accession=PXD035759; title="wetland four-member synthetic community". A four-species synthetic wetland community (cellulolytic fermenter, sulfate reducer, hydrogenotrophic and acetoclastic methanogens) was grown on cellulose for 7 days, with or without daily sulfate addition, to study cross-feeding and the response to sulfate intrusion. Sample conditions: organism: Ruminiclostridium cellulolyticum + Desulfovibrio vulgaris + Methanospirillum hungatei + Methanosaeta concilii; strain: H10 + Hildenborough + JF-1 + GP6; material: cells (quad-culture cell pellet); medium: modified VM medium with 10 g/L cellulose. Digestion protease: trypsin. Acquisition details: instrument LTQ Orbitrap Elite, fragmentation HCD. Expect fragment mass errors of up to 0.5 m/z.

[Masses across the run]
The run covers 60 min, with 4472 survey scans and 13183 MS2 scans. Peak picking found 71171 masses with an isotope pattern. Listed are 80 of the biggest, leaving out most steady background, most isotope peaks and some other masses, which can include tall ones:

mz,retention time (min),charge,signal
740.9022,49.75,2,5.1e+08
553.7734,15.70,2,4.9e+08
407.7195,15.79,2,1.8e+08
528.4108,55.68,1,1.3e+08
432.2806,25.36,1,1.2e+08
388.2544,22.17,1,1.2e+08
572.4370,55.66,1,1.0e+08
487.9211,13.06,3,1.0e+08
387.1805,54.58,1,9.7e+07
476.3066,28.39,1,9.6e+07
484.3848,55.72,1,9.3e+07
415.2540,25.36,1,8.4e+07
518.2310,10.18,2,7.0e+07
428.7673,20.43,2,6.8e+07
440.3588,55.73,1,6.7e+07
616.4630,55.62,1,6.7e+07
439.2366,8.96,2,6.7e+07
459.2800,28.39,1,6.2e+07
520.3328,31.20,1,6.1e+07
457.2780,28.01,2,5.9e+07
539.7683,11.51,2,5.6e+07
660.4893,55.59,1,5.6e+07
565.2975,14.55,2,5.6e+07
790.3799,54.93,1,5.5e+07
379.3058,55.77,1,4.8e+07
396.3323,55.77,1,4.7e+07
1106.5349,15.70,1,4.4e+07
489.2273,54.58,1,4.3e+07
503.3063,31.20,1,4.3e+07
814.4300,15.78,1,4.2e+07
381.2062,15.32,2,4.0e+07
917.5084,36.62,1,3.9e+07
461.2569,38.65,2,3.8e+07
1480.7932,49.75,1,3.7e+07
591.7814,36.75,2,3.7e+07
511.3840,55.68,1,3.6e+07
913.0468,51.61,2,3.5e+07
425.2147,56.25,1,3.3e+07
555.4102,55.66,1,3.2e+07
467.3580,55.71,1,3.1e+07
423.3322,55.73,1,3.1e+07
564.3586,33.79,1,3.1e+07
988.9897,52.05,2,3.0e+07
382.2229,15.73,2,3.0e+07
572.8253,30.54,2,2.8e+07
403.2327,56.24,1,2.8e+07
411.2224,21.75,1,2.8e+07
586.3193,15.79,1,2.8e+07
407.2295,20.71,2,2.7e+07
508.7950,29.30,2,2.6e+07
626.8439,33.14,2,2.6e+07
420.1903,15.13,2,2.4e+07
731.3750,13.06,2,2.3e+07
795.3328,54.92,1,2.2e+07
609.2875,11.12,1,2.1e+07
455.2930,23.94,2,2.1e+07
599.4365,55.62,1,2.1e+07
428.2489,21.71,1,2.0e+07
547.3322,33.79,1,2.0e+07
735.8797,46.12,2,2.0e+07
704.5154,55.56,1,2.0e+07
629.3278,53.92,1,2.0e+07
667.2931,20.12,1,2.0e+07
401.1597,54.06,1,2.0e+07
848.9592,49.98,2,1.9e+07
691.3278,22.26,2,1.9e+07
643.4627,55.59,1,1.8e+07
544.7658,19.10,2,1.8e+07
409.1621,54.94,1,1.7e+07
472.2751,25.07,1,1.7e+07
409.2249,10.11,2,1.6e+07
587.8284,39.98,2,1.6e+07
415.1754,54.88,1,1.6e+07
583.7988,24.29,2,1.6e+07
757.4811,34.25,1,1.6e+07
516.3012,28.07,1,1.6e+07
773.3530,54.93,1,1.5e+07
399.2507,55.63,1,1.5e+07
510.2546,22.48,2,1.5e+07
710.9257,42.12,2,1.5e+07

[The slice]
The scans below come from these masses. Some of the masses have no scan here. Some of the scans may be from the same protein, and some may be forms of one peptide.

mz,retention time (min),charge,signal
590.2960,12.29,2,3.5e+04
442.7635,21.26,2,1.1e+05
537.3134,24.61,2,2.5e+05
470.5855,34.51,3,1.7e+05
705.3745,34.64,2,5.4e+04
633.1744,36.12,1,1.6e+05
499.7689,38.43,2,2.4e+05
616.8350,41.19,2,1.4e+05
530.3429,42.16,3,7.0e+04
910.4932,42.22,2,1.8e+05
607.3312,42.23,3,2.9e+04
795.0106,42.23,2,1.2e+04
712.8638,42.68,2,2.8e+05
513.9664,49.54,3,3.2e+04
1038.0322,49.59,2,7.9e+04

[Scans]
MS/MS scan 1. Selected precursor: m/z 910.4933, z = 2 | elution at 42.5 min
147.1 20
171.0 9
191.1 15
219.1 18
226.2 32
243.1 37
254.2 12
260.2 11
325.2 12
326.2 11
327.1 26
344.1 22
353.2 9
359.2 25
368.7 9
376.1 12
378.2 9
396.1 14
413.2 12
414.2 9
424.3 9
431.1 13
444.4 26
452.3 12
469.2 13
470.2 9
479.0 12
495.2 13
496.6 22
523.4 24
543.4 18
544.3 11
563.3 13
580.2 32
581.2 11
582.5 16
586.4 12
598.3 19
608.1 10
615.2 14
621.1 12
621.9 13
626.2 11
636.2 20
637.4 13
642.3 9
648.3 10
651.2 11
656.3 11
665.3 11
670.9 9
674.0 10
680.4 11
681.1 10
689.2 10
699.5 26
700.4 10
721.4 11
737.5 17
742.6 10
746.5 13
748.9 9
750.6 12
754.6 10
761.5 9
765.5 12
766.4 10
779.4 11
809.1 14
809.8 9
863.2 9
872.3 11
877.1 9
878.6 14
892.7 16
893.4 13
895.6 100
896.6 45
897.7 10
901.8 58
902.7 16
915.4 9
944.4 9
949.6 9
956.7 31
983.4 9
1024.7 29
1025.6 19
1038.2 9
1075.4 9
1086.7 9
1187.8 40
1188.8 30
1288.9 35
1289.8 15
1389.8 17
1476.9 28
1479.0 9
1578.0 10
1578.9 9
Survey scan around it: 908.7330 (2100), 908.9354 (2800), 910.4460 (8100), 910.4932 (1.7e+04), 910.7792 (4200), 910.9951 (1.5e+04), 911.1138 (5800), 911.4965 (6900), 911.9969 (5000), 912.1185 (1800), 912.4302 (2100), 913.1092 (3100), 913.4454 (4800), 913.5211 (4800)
Peptide: QNTSTTYEPVGVVAIIK [high, 98%]
Source protein: Uncharacterized protein (Ccel_2201, B8I4N9)
Annotation:
- 147.1: y1
- 226.2: b2-NH3
- 243.1: b2
- 260.2: y2
- 327.1: b3-NH3
- 344.1: b3
- 413.2: b4-H2O
- 431.1: b4
- 444.4: y4
- 543.4: y5
- 699.5: y7
- 700.4: y7 13C
- 779.4: b7-NH3
- 878.6: y9-NH3
- 895.6: y9
- 896.6: y9 13C
- 901.8: precursor-H2O++
- 1024.7: y10
- 1025.6: y10 13C
- 1187.8: y11
- 1188.8: y11 13C
- 1288.9: y12
- 1289.8: y12 13C
- 1389.8: y13
- 1476.9: y14
- 1578.0: y15
- 1578.9: y15 13C

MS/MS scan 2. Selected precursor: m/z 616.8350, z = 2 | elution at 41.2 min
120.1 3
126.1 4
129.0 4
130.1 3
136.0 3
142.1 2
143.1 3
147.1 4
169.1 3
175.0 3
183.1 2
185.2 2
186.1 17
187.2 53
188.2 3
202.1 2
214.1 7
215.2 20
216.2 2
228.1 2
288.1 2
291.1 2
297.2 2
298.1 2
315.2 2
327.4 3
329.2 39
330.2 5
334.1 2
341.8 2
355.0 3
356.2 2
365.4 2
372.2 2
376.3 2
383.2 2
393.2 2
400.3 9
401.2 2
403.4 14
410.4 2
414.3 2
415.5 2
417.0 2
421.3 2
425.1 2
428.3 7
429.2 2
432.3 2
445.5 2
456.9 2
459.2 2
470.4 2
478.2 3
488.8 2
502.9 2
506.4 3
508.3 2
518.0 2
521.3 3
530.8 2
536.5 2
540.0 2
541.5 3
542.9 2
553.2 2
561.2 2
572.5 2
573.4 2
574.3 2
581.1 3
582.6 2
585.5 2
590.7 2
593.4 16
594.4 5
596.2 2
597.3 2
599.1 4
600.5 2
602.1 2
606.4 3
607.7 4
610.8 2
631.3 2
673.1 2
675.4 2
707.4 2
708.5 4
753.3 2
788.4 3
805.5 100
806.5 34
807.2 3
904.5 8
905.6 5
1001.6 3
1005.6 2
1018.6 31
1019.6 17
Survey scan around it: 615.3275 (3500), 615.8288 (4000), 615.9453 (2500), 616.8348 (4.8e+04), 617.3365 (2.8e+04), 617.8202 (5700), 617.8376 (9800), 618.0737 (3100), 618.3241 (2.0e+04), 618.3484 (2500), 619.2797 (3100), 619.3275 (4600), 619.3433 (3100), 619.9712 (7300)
Peptide: TINVPDGFTLR [high, 99%]
Source protein: Uncharacterized protein (Ccel_2201, B8I4N9)
Annotation:
- 120.1: immonium F
- 187.2: a2
- 215.2: b2
- 297.2: y5++
- 329.2: b3
- 400.3: a4
- 403.4: y7++
- 428.3: b4
- 429.2: b4 13C
- 536.5: y4
- 593.4: y5
- 594.4: y5 13C
- 788.4: y7-NH3
- 805.5: y7
- 806.5: y7 13C
- 904.5: y8
- 905.6: y8 13C
- 1001.6: y9-NH3
- 1018.6: y9
- 1019.6: y9 13C

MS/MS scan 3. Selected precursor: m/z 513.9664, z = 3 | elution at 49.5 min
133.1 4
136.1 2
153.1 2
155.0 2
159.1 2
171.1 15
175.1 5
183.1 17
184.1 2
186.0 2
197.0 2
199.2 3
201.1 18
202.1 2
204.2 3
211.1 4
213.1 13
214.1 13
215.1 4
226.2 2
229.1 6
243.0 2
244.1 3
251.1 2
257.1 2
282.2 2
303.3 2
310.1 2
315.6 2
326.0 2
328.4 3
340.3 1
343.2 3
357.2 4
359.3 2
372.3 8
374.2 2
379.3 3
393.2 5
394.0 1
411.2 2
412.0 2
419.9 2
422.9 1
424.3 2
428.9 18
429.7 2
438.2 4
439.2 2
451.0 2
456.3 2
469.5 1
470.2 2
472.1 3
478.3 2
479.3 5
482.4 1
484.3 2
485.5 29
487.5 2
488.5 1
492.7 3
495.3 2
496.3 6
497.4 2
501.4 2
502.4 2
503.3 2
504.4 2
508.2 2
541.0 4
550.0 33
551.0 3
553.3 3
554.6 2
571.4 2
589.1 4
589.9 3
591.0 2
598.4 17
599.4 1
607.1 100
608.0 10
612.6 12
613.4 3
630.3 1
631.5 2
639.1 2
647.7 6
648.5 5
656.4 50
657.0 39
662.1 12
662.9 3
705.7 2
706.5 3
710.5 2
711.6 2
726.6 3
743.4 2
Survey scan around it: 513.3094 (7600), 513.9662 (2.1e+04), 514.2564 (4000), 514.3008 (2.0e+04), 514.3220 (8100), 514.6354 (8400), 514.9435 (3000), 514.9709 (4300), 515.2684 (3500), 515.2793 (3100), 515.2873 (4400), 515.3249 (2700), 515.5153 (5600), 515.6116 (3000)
Peptide: EVVNELLIELGRR [high, 99%]
Source protein: UDP-N-acetylmuramoyl-L-alanyl-D-glutamate--2,6-diaminopimelate ligase (murE, B8I6G9)
Annotation:
- 175.1: y1
- 201.1: a2
- 229.1: b2
- 428.9: y7++
- 485.5: y8++
- 550.0: y9++
- 571.4: b5
- 607.1: y10++
- 656.4: y11++
- 743.4: y6

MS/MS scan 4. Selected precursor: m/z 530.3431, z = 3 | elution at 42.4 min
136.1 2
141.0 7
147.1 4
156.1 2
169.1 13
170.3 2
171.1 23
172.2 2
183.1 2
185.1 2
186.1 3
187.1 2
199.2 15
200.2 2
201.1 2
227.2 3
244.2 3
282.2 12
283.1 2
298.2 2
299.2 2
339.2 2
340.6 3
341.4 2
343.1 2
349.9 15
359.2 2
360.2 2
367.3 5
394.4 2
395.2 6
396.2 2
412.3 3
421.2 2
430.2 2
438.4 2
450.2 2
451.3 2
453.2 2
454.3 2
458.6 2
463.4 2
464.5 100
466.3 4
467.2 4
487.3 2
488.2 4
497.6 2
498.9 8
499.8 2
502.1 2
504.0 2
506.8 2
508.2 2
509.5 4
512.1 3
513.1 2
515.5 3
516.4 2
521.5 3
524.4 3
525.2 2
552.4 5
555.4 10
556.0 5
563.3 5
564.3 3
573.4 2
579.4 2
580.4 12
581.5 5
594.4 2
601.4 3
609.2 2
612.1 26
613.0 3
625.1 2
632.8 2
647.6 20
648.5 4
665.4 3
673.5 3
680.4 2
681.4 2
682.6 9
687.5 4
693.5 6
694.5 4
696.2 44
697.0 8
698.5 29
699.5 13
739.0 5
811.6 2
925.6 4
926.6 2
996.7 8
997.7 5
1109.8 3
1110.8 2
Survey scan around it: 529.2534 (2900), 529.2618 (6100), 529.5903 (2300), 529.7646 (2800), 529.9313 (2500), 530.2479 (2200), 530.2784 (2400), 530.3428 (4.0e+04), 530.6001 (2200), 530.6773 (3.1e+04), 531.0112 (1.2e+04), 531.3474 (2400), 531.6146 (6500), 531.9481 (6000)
Peptide: VVPALIANIPIKNVK [high, 99%]
Source protein: Cell division topological specificity factor (minE, B8I6C0)
Annotation:
- 147.1: y1
- 171.1: a2
- 199.2: b2
- 349.9: y6++
- 360.2: y3
- 367.3: b4
- 464.5: y13+++
- 488.2: y4
- 498.9: y9++
- 555.4: y10++
- 601.4: y5
- 612.1: y11++
- 647.6: y12++
- 696.2: y13++
- 698.5: y6
- 699.5: y6 13C
- 811.6: y7
- 925.6: y8
- 926.6: y8 13C
- 996.7: y9
- 997.7: y9 13C
- 1109.8: y10
- 1110.8: y10 13C

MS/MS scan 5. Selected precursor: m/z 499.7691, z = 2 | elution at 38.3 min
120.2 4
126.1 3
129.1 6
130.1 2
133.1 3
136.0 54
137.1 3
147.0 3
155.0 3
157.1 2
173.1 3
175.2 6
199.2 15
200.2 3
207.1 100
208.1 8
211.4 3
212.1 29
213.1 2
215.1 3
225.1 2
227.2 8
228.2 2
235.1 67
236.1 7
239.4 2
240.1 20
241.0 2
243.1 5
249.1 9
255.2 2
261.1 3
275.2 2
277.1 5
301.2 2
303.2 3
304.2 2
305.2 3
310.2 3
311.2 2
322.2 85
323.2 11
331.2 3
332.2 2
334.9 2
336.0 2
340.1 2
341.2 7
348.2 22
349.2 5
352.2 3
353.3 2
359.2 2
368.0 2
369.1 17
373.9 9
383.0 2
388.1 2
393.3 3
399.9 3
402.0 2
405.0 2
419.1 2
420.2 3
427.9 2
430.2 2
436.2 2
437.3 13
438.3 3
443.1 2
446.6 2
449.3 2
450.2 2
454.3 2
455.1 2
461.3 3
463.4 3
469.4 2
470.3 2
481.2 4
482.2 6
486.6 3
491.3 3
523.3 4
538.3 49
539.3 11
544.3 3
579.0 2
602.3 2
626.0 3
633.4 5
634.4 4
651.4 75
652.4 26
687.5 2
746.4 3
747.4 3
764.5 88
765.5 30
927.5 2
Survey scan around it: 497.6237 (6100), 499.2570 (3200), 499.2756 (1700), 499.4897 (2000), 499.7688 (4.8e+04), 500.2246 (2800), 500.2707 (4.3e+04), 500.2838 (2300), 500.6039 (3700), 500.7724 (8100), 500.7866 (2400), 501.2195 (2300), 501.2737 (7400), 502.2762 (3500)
Peptide: AYLLTDFR [high, 99%]
Source protein: Peptidase M24 (Ccel_1923, B8I3C8)
Annotation:
- 120.2: immonium F
- 136.0: immonium Y
- 157.1: y1-H2O
- 175.2: y1
- 207.1: a2
- 235.1: b2
- 305.2: y2-NH3
- 322.2: y2
- 348.2: b3
- 373.9: y6-H2O++
- 437.3: y3
- 438.3: y3 13C
- 461.3: b4
- 538.3: y4
- 539.3: y4 13C
- 544.3: b5-H2O
- 633.4: y5-H2O
- 651.4: y5
- 652.4: y5 13C
- 746.4: y6-H2O
- 747.4: y6-NH3
- 764.5: y6
- 765.5: y6 13C
- 927.5: y7

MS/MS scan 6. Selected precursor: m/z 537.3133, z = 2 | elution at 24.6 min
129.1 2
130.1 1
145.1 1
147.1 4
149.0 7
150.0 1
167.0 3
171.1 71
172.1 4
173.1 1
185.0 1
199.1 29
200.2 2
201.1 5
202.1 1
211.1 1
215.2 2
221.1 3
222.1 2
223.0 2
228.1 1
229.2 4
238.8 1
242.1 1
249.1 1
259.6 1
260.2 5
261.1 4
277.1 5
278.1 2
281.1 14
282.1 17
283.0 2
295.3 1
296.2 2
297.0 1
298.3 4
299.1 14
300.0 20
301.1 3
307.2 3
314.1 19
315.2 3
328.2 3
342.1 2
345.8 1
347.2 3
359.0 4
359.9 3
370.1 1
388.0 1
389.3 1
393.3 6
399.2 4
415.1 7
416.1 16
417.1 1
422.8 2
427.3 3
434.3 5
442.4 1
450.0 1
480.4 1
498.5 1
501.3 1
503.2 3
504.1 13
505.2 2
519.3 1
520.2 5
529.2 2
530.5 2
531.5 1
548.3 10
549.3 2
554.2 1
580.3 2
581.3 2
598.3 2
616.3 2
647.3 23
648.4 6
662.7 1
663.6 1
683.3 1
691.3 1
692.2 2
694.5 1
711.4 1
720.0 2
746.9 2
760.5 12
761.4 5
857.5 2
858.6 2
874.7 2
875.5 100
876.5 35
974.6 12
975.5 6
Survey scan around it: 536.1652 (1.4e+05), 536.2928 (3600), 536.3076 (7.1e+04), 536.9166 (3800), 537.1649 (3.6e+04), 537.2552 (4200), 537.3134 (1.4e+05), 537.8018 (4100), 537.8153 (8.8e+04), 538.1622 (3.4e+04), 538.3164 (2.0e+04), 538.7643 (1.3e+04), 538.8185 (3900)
Peptide: VVDIVNSSIK [high, 99%]
Source protein: S-layer domain protein (Ccel_3019, B8I8X9)
Annotation:
- 147.1: y1
- 171.1: a2
- 199.1: b2
- 260.2: y2
- 314.1: b3
- 347.2: y3
- 399.2: a4
- 427.3: b4
- 434.3: y4
- 548.3: y5
- 549.3: y5 13C
- 647.3: y6
- 648.4: y6 13C
- 760.5: y7
- 761.4: y7 13C
- 857.5: y8-H2O
- 875.5: y8
- 876.5: y8 13C
- 974.6: y9
- 975.5: y9 13C

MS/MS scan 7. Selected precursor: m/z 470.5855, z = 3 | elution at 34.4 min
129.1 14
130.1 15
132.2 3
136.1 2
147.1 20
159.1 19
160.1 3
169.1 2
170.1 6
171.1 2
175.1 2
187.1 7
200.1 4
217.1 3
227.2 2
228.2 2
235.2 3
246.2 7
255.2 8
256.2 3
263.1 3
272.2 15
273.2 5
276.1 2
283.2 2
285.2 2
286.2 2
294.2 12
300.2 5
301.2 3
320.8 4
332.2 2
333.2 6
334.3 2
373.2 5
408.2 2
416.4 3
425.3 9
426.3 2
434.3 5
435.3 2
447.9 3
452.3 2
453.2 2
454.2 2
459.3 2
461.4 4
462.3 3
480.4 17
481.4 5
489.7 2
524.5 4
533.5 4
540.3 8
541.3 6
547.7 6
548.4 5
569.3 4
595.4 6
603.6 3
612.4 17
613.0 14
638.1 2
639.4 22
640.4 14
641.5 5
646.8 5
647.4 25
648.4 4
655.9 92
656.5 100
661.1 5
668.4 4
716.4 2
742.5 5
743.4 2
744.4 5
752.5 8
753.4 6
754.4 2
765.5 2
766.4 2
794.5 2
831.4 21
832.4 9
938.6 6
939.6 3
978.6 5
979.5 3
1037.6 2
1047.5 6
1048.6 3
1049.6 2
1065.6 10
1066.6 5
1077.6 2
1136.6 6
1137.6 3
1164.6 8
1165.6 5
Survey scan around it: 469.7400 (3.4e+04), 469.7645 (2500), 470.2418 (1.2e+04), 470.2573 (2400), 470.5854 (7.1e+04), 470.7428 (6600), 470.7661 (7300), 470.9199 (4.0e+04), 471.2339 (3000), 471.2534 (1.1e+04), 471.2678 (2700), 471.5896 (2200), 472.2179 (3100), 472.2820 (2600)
Peptide: VSERPVFDFSVK [high, 99%]
Source protein: S-layer domain protein (Ccel_3019, B8I8X9)
Annotation:
- 129.1: y1-H2O
- 130.1: y1-NH3
- 147.1: y1
- 169.1: b2-H2O
- 187.1: b2
- 246.2: y2
- 333.2: y3
- 480.4: y4
- 481.4: y4 13C
- 569.3: b5
- 595.4: y5
- 612.4: y10++
- 655.9: y11++
- 668.4: b6
- 742.5: y6
- 743.4: y6 13C
- 938.6: y8
- 939.6: y8 13C
- 1164.6: b10
- 1165.6: b10 13C

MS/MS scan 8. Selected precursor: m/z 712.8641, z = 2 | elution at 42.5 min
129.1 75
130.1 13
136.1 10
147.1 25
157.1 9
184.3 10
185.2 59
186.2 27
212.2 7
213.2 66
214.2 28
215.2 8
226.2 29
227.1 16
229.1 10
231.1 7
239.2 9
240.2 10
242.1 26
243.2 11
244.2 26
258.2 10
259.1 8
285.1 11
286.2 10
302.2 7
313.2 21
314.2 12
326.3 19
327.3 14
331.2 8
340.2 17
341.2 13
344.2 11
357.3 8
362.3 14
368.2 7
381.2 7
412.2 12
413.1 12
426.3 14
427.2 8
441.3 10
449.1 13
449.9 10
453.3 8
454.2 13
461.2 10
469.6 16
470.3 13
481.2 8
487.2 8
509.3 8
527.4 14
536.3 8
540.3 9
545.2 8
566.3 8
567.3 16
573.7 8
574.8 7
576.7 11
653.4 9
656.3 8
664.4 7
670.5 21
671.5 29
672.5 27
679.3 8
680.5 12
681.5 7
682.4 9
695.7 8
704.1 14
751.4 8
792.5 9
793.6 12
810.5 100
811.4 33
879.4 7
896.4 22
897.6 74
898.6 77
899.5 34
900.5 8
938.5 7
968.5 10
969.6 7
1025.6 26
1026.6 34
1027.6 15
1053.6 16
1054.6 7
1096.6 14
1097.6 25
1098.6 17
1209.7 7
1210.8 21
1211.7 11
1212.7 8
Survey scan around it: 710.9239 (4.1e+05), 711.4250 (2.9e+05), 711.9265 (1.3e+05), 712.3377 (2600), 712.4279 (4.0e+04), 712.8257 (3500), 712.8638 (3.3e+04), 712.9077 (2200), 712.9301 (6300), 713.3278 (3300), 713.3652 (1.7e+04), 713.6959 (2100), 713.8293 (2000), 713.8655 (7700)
Peptide: none found

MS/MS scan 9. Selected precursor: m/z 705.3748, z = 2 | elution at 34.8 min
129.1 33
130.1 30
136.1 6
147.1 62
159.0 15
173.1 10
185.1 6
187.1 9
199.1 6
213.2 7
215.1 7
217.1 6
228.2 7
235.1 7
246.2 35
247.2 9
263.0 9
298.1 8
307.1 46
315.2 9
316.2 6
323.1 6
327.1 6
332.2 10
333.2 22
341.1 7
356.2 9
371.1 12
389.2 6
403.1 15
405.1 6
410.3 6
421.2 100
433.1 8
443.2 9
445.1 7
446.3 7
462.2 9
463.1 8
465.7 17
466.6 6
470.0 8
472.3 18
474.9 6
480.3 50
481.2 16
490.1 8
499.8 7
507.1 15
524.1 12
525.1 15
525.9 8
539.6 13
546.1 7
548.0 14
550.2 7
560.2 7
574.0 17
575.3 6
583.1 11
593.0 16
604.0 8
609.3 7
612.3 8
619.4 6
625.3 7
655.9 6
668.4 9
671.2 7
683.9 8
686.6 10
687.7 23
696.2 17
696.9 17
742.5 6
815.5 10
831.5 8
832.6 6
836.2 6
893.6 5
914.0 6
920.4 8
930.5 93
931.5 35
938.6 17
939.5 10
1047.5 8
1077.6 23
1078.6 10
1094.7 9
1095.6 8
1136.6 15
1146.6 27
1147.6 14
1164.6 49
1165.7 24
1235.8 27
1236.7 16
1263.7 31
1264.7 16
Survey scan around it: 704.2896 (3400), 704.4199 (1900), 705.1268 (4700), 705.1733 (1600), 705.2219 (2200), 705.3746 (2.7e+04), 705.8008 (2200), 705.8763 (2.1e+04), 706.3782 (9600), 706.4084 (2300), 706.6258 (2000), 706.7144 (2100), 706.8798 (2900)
The same neutral mass as scan 7, in a different charge state and at about the same time. Shared peaks include that scan's y1, y2, y3, y4, y6, y8, y10++ and y11++.
Peptide: VSERPVFDFSVK [high, 99%]
Source protein: S-layer domain protein (Ccel_3019, B8I8X9)
Annotation:
- 129.1: y1-H2O
- 147.1: y1
- 159.0: a2
- 187.1: b2
- 228.2: y2-H2O
- 246.2: y2
- 298.1: b3-H2O
- 315.2: y3-H2O
- 333.2: y3
- 421.2: y7++
- 470.0: y8++
- 472.3: b4
- 480.3: y4
- 481.2: y4 13C
- 548.0: y9++
- 612.3: y10++
- 655.9: y11++
- 668.4: b6
- 742.5: y6
- 815.5: b7
- 930.5: b8
- 931.5: b8 13C
- 938.6: y8
- 939.5: y8 13C
- 1077.6: b9
- 1078.6: b9 13C
- 1094.7: y9
- 1095.6: y9 13C
- 1136.6: a10
- 1146.6: b10-H2O
- 1147.6: b10-H2O 13C
- 1164.6: b10
- 1165.7: b10 13C
- 1263.7: b11
- 1264.7: b11 13C

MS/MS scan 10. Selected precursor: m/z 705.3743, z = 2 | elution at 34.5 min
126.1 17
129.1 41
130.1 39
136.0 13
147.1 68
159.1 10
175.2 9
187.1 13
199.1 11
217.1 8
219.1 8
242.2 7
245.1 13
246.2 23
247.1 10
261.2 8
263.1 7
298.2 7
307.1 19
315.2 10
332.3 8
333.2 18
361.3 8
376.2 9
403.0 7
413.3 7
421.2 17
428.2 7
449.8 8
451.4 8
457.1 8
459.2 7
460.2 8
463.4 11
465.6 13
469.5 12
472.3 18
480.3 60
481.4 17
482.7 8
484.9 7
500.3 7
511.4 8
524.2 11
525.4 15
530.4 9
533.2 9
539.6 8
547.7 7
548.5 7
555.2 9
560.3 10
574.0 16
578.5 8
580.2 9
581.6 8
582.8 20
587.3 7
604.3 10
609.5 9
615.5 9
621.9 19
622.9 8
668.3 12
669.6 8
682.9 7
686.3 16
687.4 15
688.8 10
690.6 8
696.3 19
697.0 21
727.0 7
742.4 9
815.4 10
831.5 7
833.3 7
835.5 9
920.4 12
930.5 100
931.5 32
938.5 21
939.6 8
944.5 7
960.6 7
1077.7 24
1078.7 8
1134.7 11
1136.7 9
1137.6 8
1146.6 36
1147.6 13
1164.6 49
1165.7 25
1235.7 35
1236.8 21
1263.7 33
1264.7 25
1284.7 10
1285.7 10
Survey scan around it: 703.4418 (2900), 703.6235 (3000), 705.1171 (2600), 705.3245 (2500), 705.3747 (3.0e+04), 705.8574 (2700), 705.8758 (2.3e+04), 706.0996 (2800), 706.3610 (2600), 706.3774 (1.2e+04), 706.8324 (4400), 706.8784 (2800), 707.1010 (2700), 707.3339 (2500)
Same neutral mass as scan 7, at another charge and at about the same time. Recurring here: scan 7's b6, b10, y1, y2, y3, y4, y6 and y8.
Peptide: VSERPVFDFSVK [high, 99%]
Source protein: S-layer domain protein (Ccel_3019, B8I8X9)
Annotation:
- 129.1: y1-H2O
- 147.1: y1
- 159.1: a2
- 187.1: b2
- 246.2: y2
- 298.2: b3-H2O
- 315.2: y3-H2O
- 333.2: y3
- 472.3: b4
- 480.3: y4
- 481.4: y4 13C
- 668.3: b6
- 696.3: precursor-H2O++
- 742.4: y6
- 815.4: b7
- 930.5: b8
- 931.5: b8 13C
- 938.5: y8
- 939.6: y8 13C
- 1077.7: b9
- 1078.7: b9 13C
- 1146.6: b10-H2O
- 1147.6: b10-H2O 13C
- 1164.6: b10
- 1165.7: b10 13C
- 1235.7: a11
- 1263.7: b11
- 1264.7: b11 13C

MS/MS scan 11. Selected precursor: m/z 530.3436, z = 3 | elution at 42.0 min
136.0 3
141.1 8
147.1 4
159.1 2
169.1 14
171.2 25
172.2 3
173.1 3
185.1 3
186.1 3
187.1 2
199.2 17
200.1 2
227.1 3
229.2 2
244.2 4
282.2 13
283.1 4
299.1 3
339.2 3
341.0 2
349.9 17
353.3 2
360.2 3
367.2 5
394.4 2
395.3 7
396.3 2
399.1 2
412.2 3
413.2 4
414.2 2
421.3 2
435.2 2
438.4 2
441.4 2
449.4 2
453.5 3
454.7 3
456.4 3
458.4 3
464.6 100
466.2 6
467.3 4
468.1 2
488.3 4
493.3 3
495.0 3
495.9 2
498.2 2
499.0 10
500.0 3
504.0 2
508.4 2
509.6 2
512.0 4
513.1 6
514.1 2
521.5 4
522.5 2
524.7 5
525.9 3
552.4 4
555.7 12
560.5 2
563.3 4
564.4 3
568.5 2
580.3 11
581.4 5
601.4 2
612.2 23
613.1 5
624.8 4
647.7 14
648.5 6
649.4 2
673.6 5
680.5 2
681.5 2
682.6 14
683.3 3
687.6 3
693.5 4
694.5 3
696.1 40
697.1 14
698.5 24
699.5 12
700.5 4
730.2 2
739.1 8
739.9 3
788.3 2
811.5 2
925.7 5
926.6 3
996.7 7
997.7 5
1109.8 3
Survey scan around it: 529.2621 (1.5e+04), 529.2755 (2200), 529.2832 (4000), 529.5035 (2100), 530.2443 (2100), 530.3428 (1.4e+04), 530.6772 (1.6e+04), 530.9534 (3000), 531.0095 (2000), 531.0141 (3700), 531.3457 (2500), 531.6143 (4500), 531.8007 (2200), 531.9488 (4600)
The same precursor as scan 4 and at about the same time. Shared peaks include scan 4's y9, y9++, y10, y10++, y11++, y12++, y13++ and y13+++.
Peptide: VVPALIANIPIKNVK [high, 99%]
Source protein: Cell division topological specificity factor (minE, B8I6C0)
Annotation:
- 147.1: y1
- 171.2: a2
- 199.2: b2
- 349.9: y6++
- 360.2: y3
- 367.2: b4
- 464.6: y13+++
- 488.3: y4
- 499.0: y9++
- 555.7: y10++
- 601.4: y5
- 612.2: y11++
- 647.7: y12++
- 696.1: y13++
- 698.5: y6
- 699.5: y6 13C
- 811.5: y7
- 925.7: y8
- 926.6: y8 13C
- 996.7: y9
- 997.7: y9 13C
- 1109.8: y10

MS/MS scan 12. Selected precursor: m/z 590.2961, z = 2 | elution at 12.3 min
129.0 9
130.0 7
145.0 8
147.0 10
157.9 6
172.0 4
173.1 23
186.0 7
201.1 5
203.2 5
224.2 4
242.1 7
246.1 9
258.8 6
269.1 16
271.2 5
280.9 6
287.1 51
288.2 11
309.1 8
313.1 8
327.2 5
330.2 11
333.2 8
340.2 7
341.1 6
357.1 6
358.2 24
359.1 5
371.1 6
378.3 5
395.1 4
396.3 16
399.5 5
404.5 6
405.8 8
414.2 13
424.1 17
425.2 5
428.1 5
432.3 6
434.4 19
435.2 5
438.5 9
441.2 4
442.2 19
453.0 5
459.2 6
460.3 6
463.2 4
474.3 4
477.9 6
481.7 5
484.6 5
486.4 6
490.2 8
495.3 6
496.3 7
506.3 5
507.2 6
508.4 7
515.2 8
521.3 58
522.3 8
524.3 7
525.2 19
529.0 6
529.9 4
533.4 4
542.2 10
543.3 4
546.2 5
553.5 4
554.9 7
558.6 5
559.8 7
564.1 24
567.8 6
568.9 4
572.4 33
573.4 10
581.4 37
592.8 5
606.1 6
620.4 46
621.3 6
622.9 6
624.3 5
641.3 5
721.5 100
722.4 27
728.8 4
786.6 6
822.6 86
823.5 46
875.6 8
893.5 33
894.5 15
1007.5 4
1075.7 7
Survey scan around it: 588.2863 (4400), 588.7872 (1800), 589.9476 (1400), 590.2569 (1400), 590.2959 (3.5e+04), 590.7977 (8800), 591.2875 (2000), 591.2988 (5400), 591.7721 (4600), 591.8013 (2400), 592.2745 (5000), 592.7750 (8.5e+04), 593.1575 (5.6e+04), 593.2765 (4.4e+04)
Peptide: DGNATTVSTSVK [high, 99%]
Source protein: S-layer domain protein (Ccel_3019, B8I8X9)
Annotation:
- 145.0: a2
- 147.0: y1
- 173.1: b2
- 246.1: y2
- 269.1: b3-H2O
- 287.1: b3
- 330.2: a4
- 333.2: y3
- 340.2: b4-H2O
- 358.2: b4
- 359.1: b4 13C
- 434.4: y4
- 435.2: y4 13C
- 441.2: b5-H2O
- 442.2: b5-NH3
- 459.2: b5
- 521.3: y5
- 522.3: y5 13C
- 542.2: b6-H2O
- 581.4: precursor-H2O++
- 620.4: y6
- 621.3: y6 13C
- 641.3: b7-H2O
- 721.5: y7
- 722.4: y7 13C
- 822.6: y8
- 823.5: y8 13C
- 875.6: y9-H2O
- 893.5: y9
- 894.5: y9 13C
- 1007.5: y10

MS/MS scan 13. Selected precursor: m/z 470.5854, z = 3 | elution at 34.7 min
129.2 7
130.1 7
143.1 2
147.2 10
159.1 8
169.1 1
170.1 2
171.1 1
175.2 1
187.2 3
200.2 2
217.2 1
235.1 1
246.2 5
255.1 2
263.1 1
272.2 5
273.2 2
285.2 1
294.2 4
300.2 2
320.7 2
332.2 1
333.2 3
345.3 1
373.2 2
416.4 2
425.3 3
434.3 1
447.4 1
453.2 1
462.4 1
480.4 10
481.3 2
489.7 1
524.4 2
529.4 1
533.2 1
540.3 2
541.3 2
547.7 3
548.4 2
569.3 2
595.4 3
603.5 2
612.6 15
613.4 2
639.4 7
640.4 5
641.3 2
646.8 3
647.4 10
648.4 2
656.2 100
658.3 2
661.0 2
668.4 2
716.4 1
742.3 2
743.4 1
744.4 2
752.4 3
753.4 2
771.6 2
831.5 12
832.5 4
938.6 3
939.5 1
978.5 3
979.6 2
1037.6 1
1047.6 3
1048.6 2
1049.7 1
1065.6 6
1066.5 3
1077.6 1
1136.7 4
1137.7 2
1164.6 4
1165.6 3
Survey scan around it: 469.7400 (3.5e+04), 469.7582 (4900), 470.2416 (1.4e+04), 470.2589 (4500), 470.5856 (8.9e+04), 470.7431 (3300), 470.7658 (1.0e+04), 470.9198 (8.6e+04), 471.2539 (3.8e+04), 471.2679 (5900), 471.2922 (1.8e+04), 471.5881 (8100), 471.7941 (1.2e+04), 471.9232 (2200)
Same precursor as scan 7 and at about the same time. Recurring here: that scan's y2, y3, y4, y5, y6, y8, y10++ and y11++.
Peptide: VSERPVFDFSVK [high, 99%]
Source protein: S-layer domain protein (Ccel_3019, B8I8X9)
Annotation:
- 129.2: y1-H2O
- 130.1: y1-NH3
- 147.2: y1
- 187.2: b2
- 246.2: y2
- 333.2: y3
- 480.4: y4
- 481.3: y4 13C
- 595.4: y5
- 612.6: y10++
- 656.2: y11++
- 668.4: b6
- 742.3: y6
- 743.4: y6 13C
- 938.6: y8
- 939.5: y8 13C
- 1164.6: b10
- 1165.6: b10 13C

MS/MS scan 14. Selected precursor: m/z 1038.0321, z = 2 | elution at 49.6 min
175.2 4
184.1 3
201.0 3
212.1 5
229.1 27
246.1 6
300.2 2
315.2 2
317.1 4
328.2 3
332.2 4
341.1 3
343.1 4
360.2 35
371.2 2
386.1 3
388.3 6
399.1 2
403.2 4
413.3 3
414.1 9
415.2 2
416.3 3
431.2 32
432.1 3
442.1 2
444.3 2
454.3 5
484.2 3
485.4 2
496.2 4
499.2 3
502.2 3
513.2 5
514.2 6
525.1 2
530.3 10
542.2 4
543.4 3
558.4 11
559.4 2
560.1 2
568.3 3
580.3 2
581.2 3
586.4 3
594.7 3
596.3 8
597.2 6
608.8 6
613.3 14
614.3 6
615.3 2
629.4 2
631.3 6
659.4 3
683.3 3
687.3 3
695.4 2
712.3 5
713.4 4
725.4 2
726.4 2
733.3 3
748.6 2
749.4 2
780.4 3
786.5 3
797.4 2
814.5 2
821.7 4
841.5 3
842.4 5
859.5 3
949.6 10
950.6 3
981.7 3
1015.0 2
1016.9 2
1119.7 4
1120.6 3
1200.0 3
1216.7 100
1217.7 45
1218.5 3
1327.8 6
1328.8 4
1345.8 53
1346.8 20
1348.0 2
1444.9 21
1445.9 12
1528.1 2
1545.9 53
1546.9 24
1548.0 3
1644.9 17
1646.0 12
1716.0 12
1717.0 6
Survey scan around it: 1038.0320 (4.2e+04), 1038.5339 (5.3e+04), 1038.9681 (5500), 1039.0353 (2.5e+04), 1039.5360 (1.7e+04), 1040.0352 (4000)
Peptide: NNMAVTVEPGIYVEGLGGVR [high, 99%]
Source protein: Peptidase M24 (Ccel_1923, B8I3C8)
Annotation:
- 175.2: y1
- 212.1: b2-NH3
- 229.1: b2
- 332.2: a3
- 343.1: b3-NH3
- 360.2: b3
- 388.3: y4
- 403.2: a4
- 413.3: b4-H2O
- 414.1: b4-NH3
- 415.2: b4-NH3 13C
- 431.2: b4
- 432.1: b4 13C
- 502.2: a5
- 513.2: b5-NH3
- 530.3: b5
- 558.4: y6
- 559.4: y6 13C
- 613.3: b6-H2O
- 631.3: b6
- 687.3: y7
- 712.3: b7-H2O
- 786.5: y8
- 841.5: b8-H2O
- 842.4: b8-NH3
- 859.5: b8
- 949.6: y9
- 950.6: y9 13C
- 1119.7: y11
- 1120.6: y11 13C
- 1216.7: y12
- 1217.7: y12 13C
- 1327.8: y13-H2O
- 1345.8: y13
- 1346.8: y13 13C
- 1444.9: y14
- 1445.9: y14 13C
- 1545.9: y15
- 1546.9: y15 13C
- 1644.9: y16
- 1646.0: y16 13C
- 1716.0: y17

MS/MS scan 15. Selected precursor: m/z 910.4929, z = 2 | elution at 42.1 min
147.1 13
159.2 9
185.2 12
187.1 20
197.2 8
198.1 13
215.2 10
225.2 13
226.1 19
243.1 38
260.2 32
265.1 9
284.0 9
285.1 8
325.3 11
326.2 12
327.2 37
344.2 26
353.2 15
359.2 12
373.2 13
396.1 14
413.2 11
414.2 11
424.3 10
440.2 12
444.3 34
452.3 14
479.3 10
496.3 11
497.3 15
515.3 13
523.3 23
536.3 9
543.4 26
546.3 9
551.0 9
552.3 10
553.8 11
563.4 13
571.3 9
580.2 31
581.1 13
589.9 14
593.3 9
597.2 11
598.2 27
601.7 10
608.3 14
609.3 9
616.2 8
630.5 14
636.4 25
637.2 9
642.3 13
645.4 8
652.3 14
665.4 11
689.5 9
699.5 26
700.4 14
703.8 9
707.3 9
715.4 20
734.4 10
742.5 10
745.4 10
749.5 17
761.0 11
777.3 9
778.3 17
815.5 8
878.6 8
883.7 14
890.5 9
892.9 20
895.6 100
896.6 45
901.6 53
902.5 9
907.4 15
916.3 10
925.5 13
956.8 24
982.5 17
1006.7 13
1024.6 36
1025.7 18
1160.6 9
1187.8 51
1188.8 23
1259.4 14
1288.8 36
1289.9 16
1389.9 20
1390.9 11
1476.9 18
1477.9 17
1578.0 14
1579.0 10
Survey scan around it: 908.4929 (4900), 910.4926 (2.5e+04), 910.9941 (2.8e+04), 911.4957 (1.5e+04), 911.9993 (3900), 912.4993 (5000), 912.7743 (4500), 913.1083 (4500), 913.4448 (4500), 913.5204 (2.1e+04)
The same precursor as scan 1 and at about the same time. The peaks in common include scan 1's y7, y9, y10, y11, y12, y13, y14 and y15.
Peptide: QNTSTTYEPVGVVAIIK [high, 99%]
Source protein: Uncharacterized protein (Ccel_2201, B8I4N9)
Annotation:
- 147.1: y1
- 215.2: a2
- 225.2: b2-H2O
- 226.1: b2-NH3
- 243.1: b2
- 260.2: y2
- 326.2: b3-H2O
- 327.2: b3-NH3
- 344.2: b3
- 373.2: y3
- 413.2: b4-H2O
- 444.3: y4
- 515.3: b5-NH3
- 543.4: y5
- 616.2: b6-NH3
- 699.5: y7
- 700.4: y7 13C
- 778.3: b7-H2O
- 878.6: y9-NH3
- 895.6: y9
- 896.6: y9 13C
- 901.6: precursor-H2O++
- 907.4: b8-H2O
- 925.5: b8
- 1024.6: y10
- 1025.7: y10 13C
- 1160.6: b11-H2O
- 1187.8: y11
- 1188.8: y11 13C
- 1288.8: y12
- 1289.9: y12 13C
- 1389.9: y13
- 1390.9: y13 13C
- 1476.9: y14
- 1477.9: y14 13C
- 1578.0: y15
- 1579.0: y15 13C

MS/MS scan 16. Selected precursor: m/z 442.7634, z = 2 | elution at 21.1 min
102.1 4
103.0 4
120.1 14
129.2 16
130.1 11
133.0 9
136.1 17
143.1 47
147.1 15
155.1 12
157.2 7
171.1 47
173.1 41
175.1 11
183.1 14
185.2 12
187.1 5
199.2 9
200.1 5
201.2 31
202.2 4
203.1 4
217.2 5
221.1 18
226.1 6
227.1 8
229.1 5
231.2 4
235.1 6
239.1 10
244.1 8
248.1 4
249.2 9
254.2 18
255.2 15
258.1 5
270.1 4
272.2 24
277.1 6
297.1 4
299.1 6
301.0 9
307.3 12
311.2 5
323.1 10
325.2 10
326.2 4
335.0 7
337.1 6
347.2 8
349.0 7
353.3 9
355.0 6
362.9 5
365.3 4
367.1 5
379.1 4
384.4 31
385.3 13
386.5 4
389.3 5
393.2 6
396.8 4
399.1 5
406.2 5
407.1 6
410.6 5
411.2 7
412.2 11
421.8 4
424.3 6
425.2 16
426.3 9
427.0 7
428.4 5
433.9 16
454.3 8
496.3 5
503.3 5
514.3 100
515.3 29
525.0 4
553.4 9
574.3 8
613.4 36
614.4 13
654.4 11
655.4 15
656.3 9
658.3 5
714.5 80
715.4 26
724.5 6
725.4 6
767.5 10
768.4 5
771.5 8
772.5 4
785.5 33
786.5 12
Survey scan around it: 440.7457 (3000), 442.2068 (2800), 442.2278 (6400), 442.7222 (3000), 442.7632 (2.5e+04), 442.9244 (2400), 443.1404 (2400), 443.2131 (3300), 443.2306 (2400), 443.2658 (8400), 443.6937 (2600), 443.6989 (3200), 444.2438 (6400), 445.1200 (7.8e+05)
Peptide: AVTVEIPR [high, 98%]
Source protein: S-layer domain protein (Ccel_3019, B8I8X9)
Annotation:
- 143.1: a2
- 171.1: b2
- 175.1: y1
- 244.1: a3
- 254.2: b3-H2O or y2-H2O
- 272.2: y2 or b3
- 307.3: y5++
- 353.3: b4-H2O
- 385.3: y3
- 386.5: y3 13C
- 433.9: precursor-H2O++
- 496.3: y4-H2O
- 514.3: y4
- 515.3: y4 13C
- 613.4: y5
- 614.4: y5 13C
- 714.5: y6
- 715.4: y6 13C

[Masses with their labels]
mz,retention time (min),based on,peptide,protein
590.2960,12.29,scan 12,DGNATTVSTSVK,S-layer domain protein (B8I8X9)
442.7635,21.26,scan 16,AVTVEIPR,S-layer domain protein (B8I8X9)
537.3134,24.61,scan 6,VVDIVNSSIK,S-layer domain protein (B8I8X9)
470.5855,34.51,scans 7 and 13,VSERPVFDFSVK,S-layer domain protein (B8I8X9)
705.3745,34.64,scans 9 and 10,VSERPVFDFSVK,S-layer domain protein (B8I8X9)
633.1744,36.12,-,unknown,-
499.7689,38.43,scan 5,AYLLTDFR,Peptidase M24 (B8I3C8)
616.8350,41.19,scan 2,TINVPDGFTLR,Uncharacterized protein (B8I4N9)
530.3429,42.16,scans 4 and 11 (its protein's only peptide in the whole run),VVPALIANIPIKNVK,minE (rests on one peptide)
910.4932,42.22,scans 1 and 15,QNTSTTYEPVGVVAIIK,Uncharacterized protein (B8I4N9)
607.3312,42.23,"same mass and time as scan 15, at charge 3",QNTSTTYEPVGVVAIIK,Uncharacterized protein (B8I4N9)
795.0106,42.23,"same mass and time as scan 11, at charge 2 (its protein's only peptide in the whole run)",VVPALIANIPIKNVK,minE (rests on one peptide)
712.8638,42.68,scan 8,unknown,-
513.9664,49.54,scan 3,EVVNELLIELGRR,murE
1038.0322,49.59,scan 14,NNMAVTVEPGIYVEGLGGVR,Peptidase M24 (B8I3C8)

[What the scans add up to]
- Scans 1, 2 and 15: 2 peptides of Uncharacterized protein (Ccel_2201, B8I4N9). These scans cover residues 59-69 and 73-89 of its 103 residues.
- Scans 5 and 14: 2 peptides of Peptidase M24 (Ccel_1923, B8I3C8). These scans cover residues 54-61 and 317-336 of its 361 residues.
- Scans 6, 7, 9, 10, 12, 13 and 16: 4 peptides of S-layer domain protein (Ccel_3019, B8I8X9). These scans cover residues 56-65, 215-226, 276-283 and 345-356 of its 609 residues.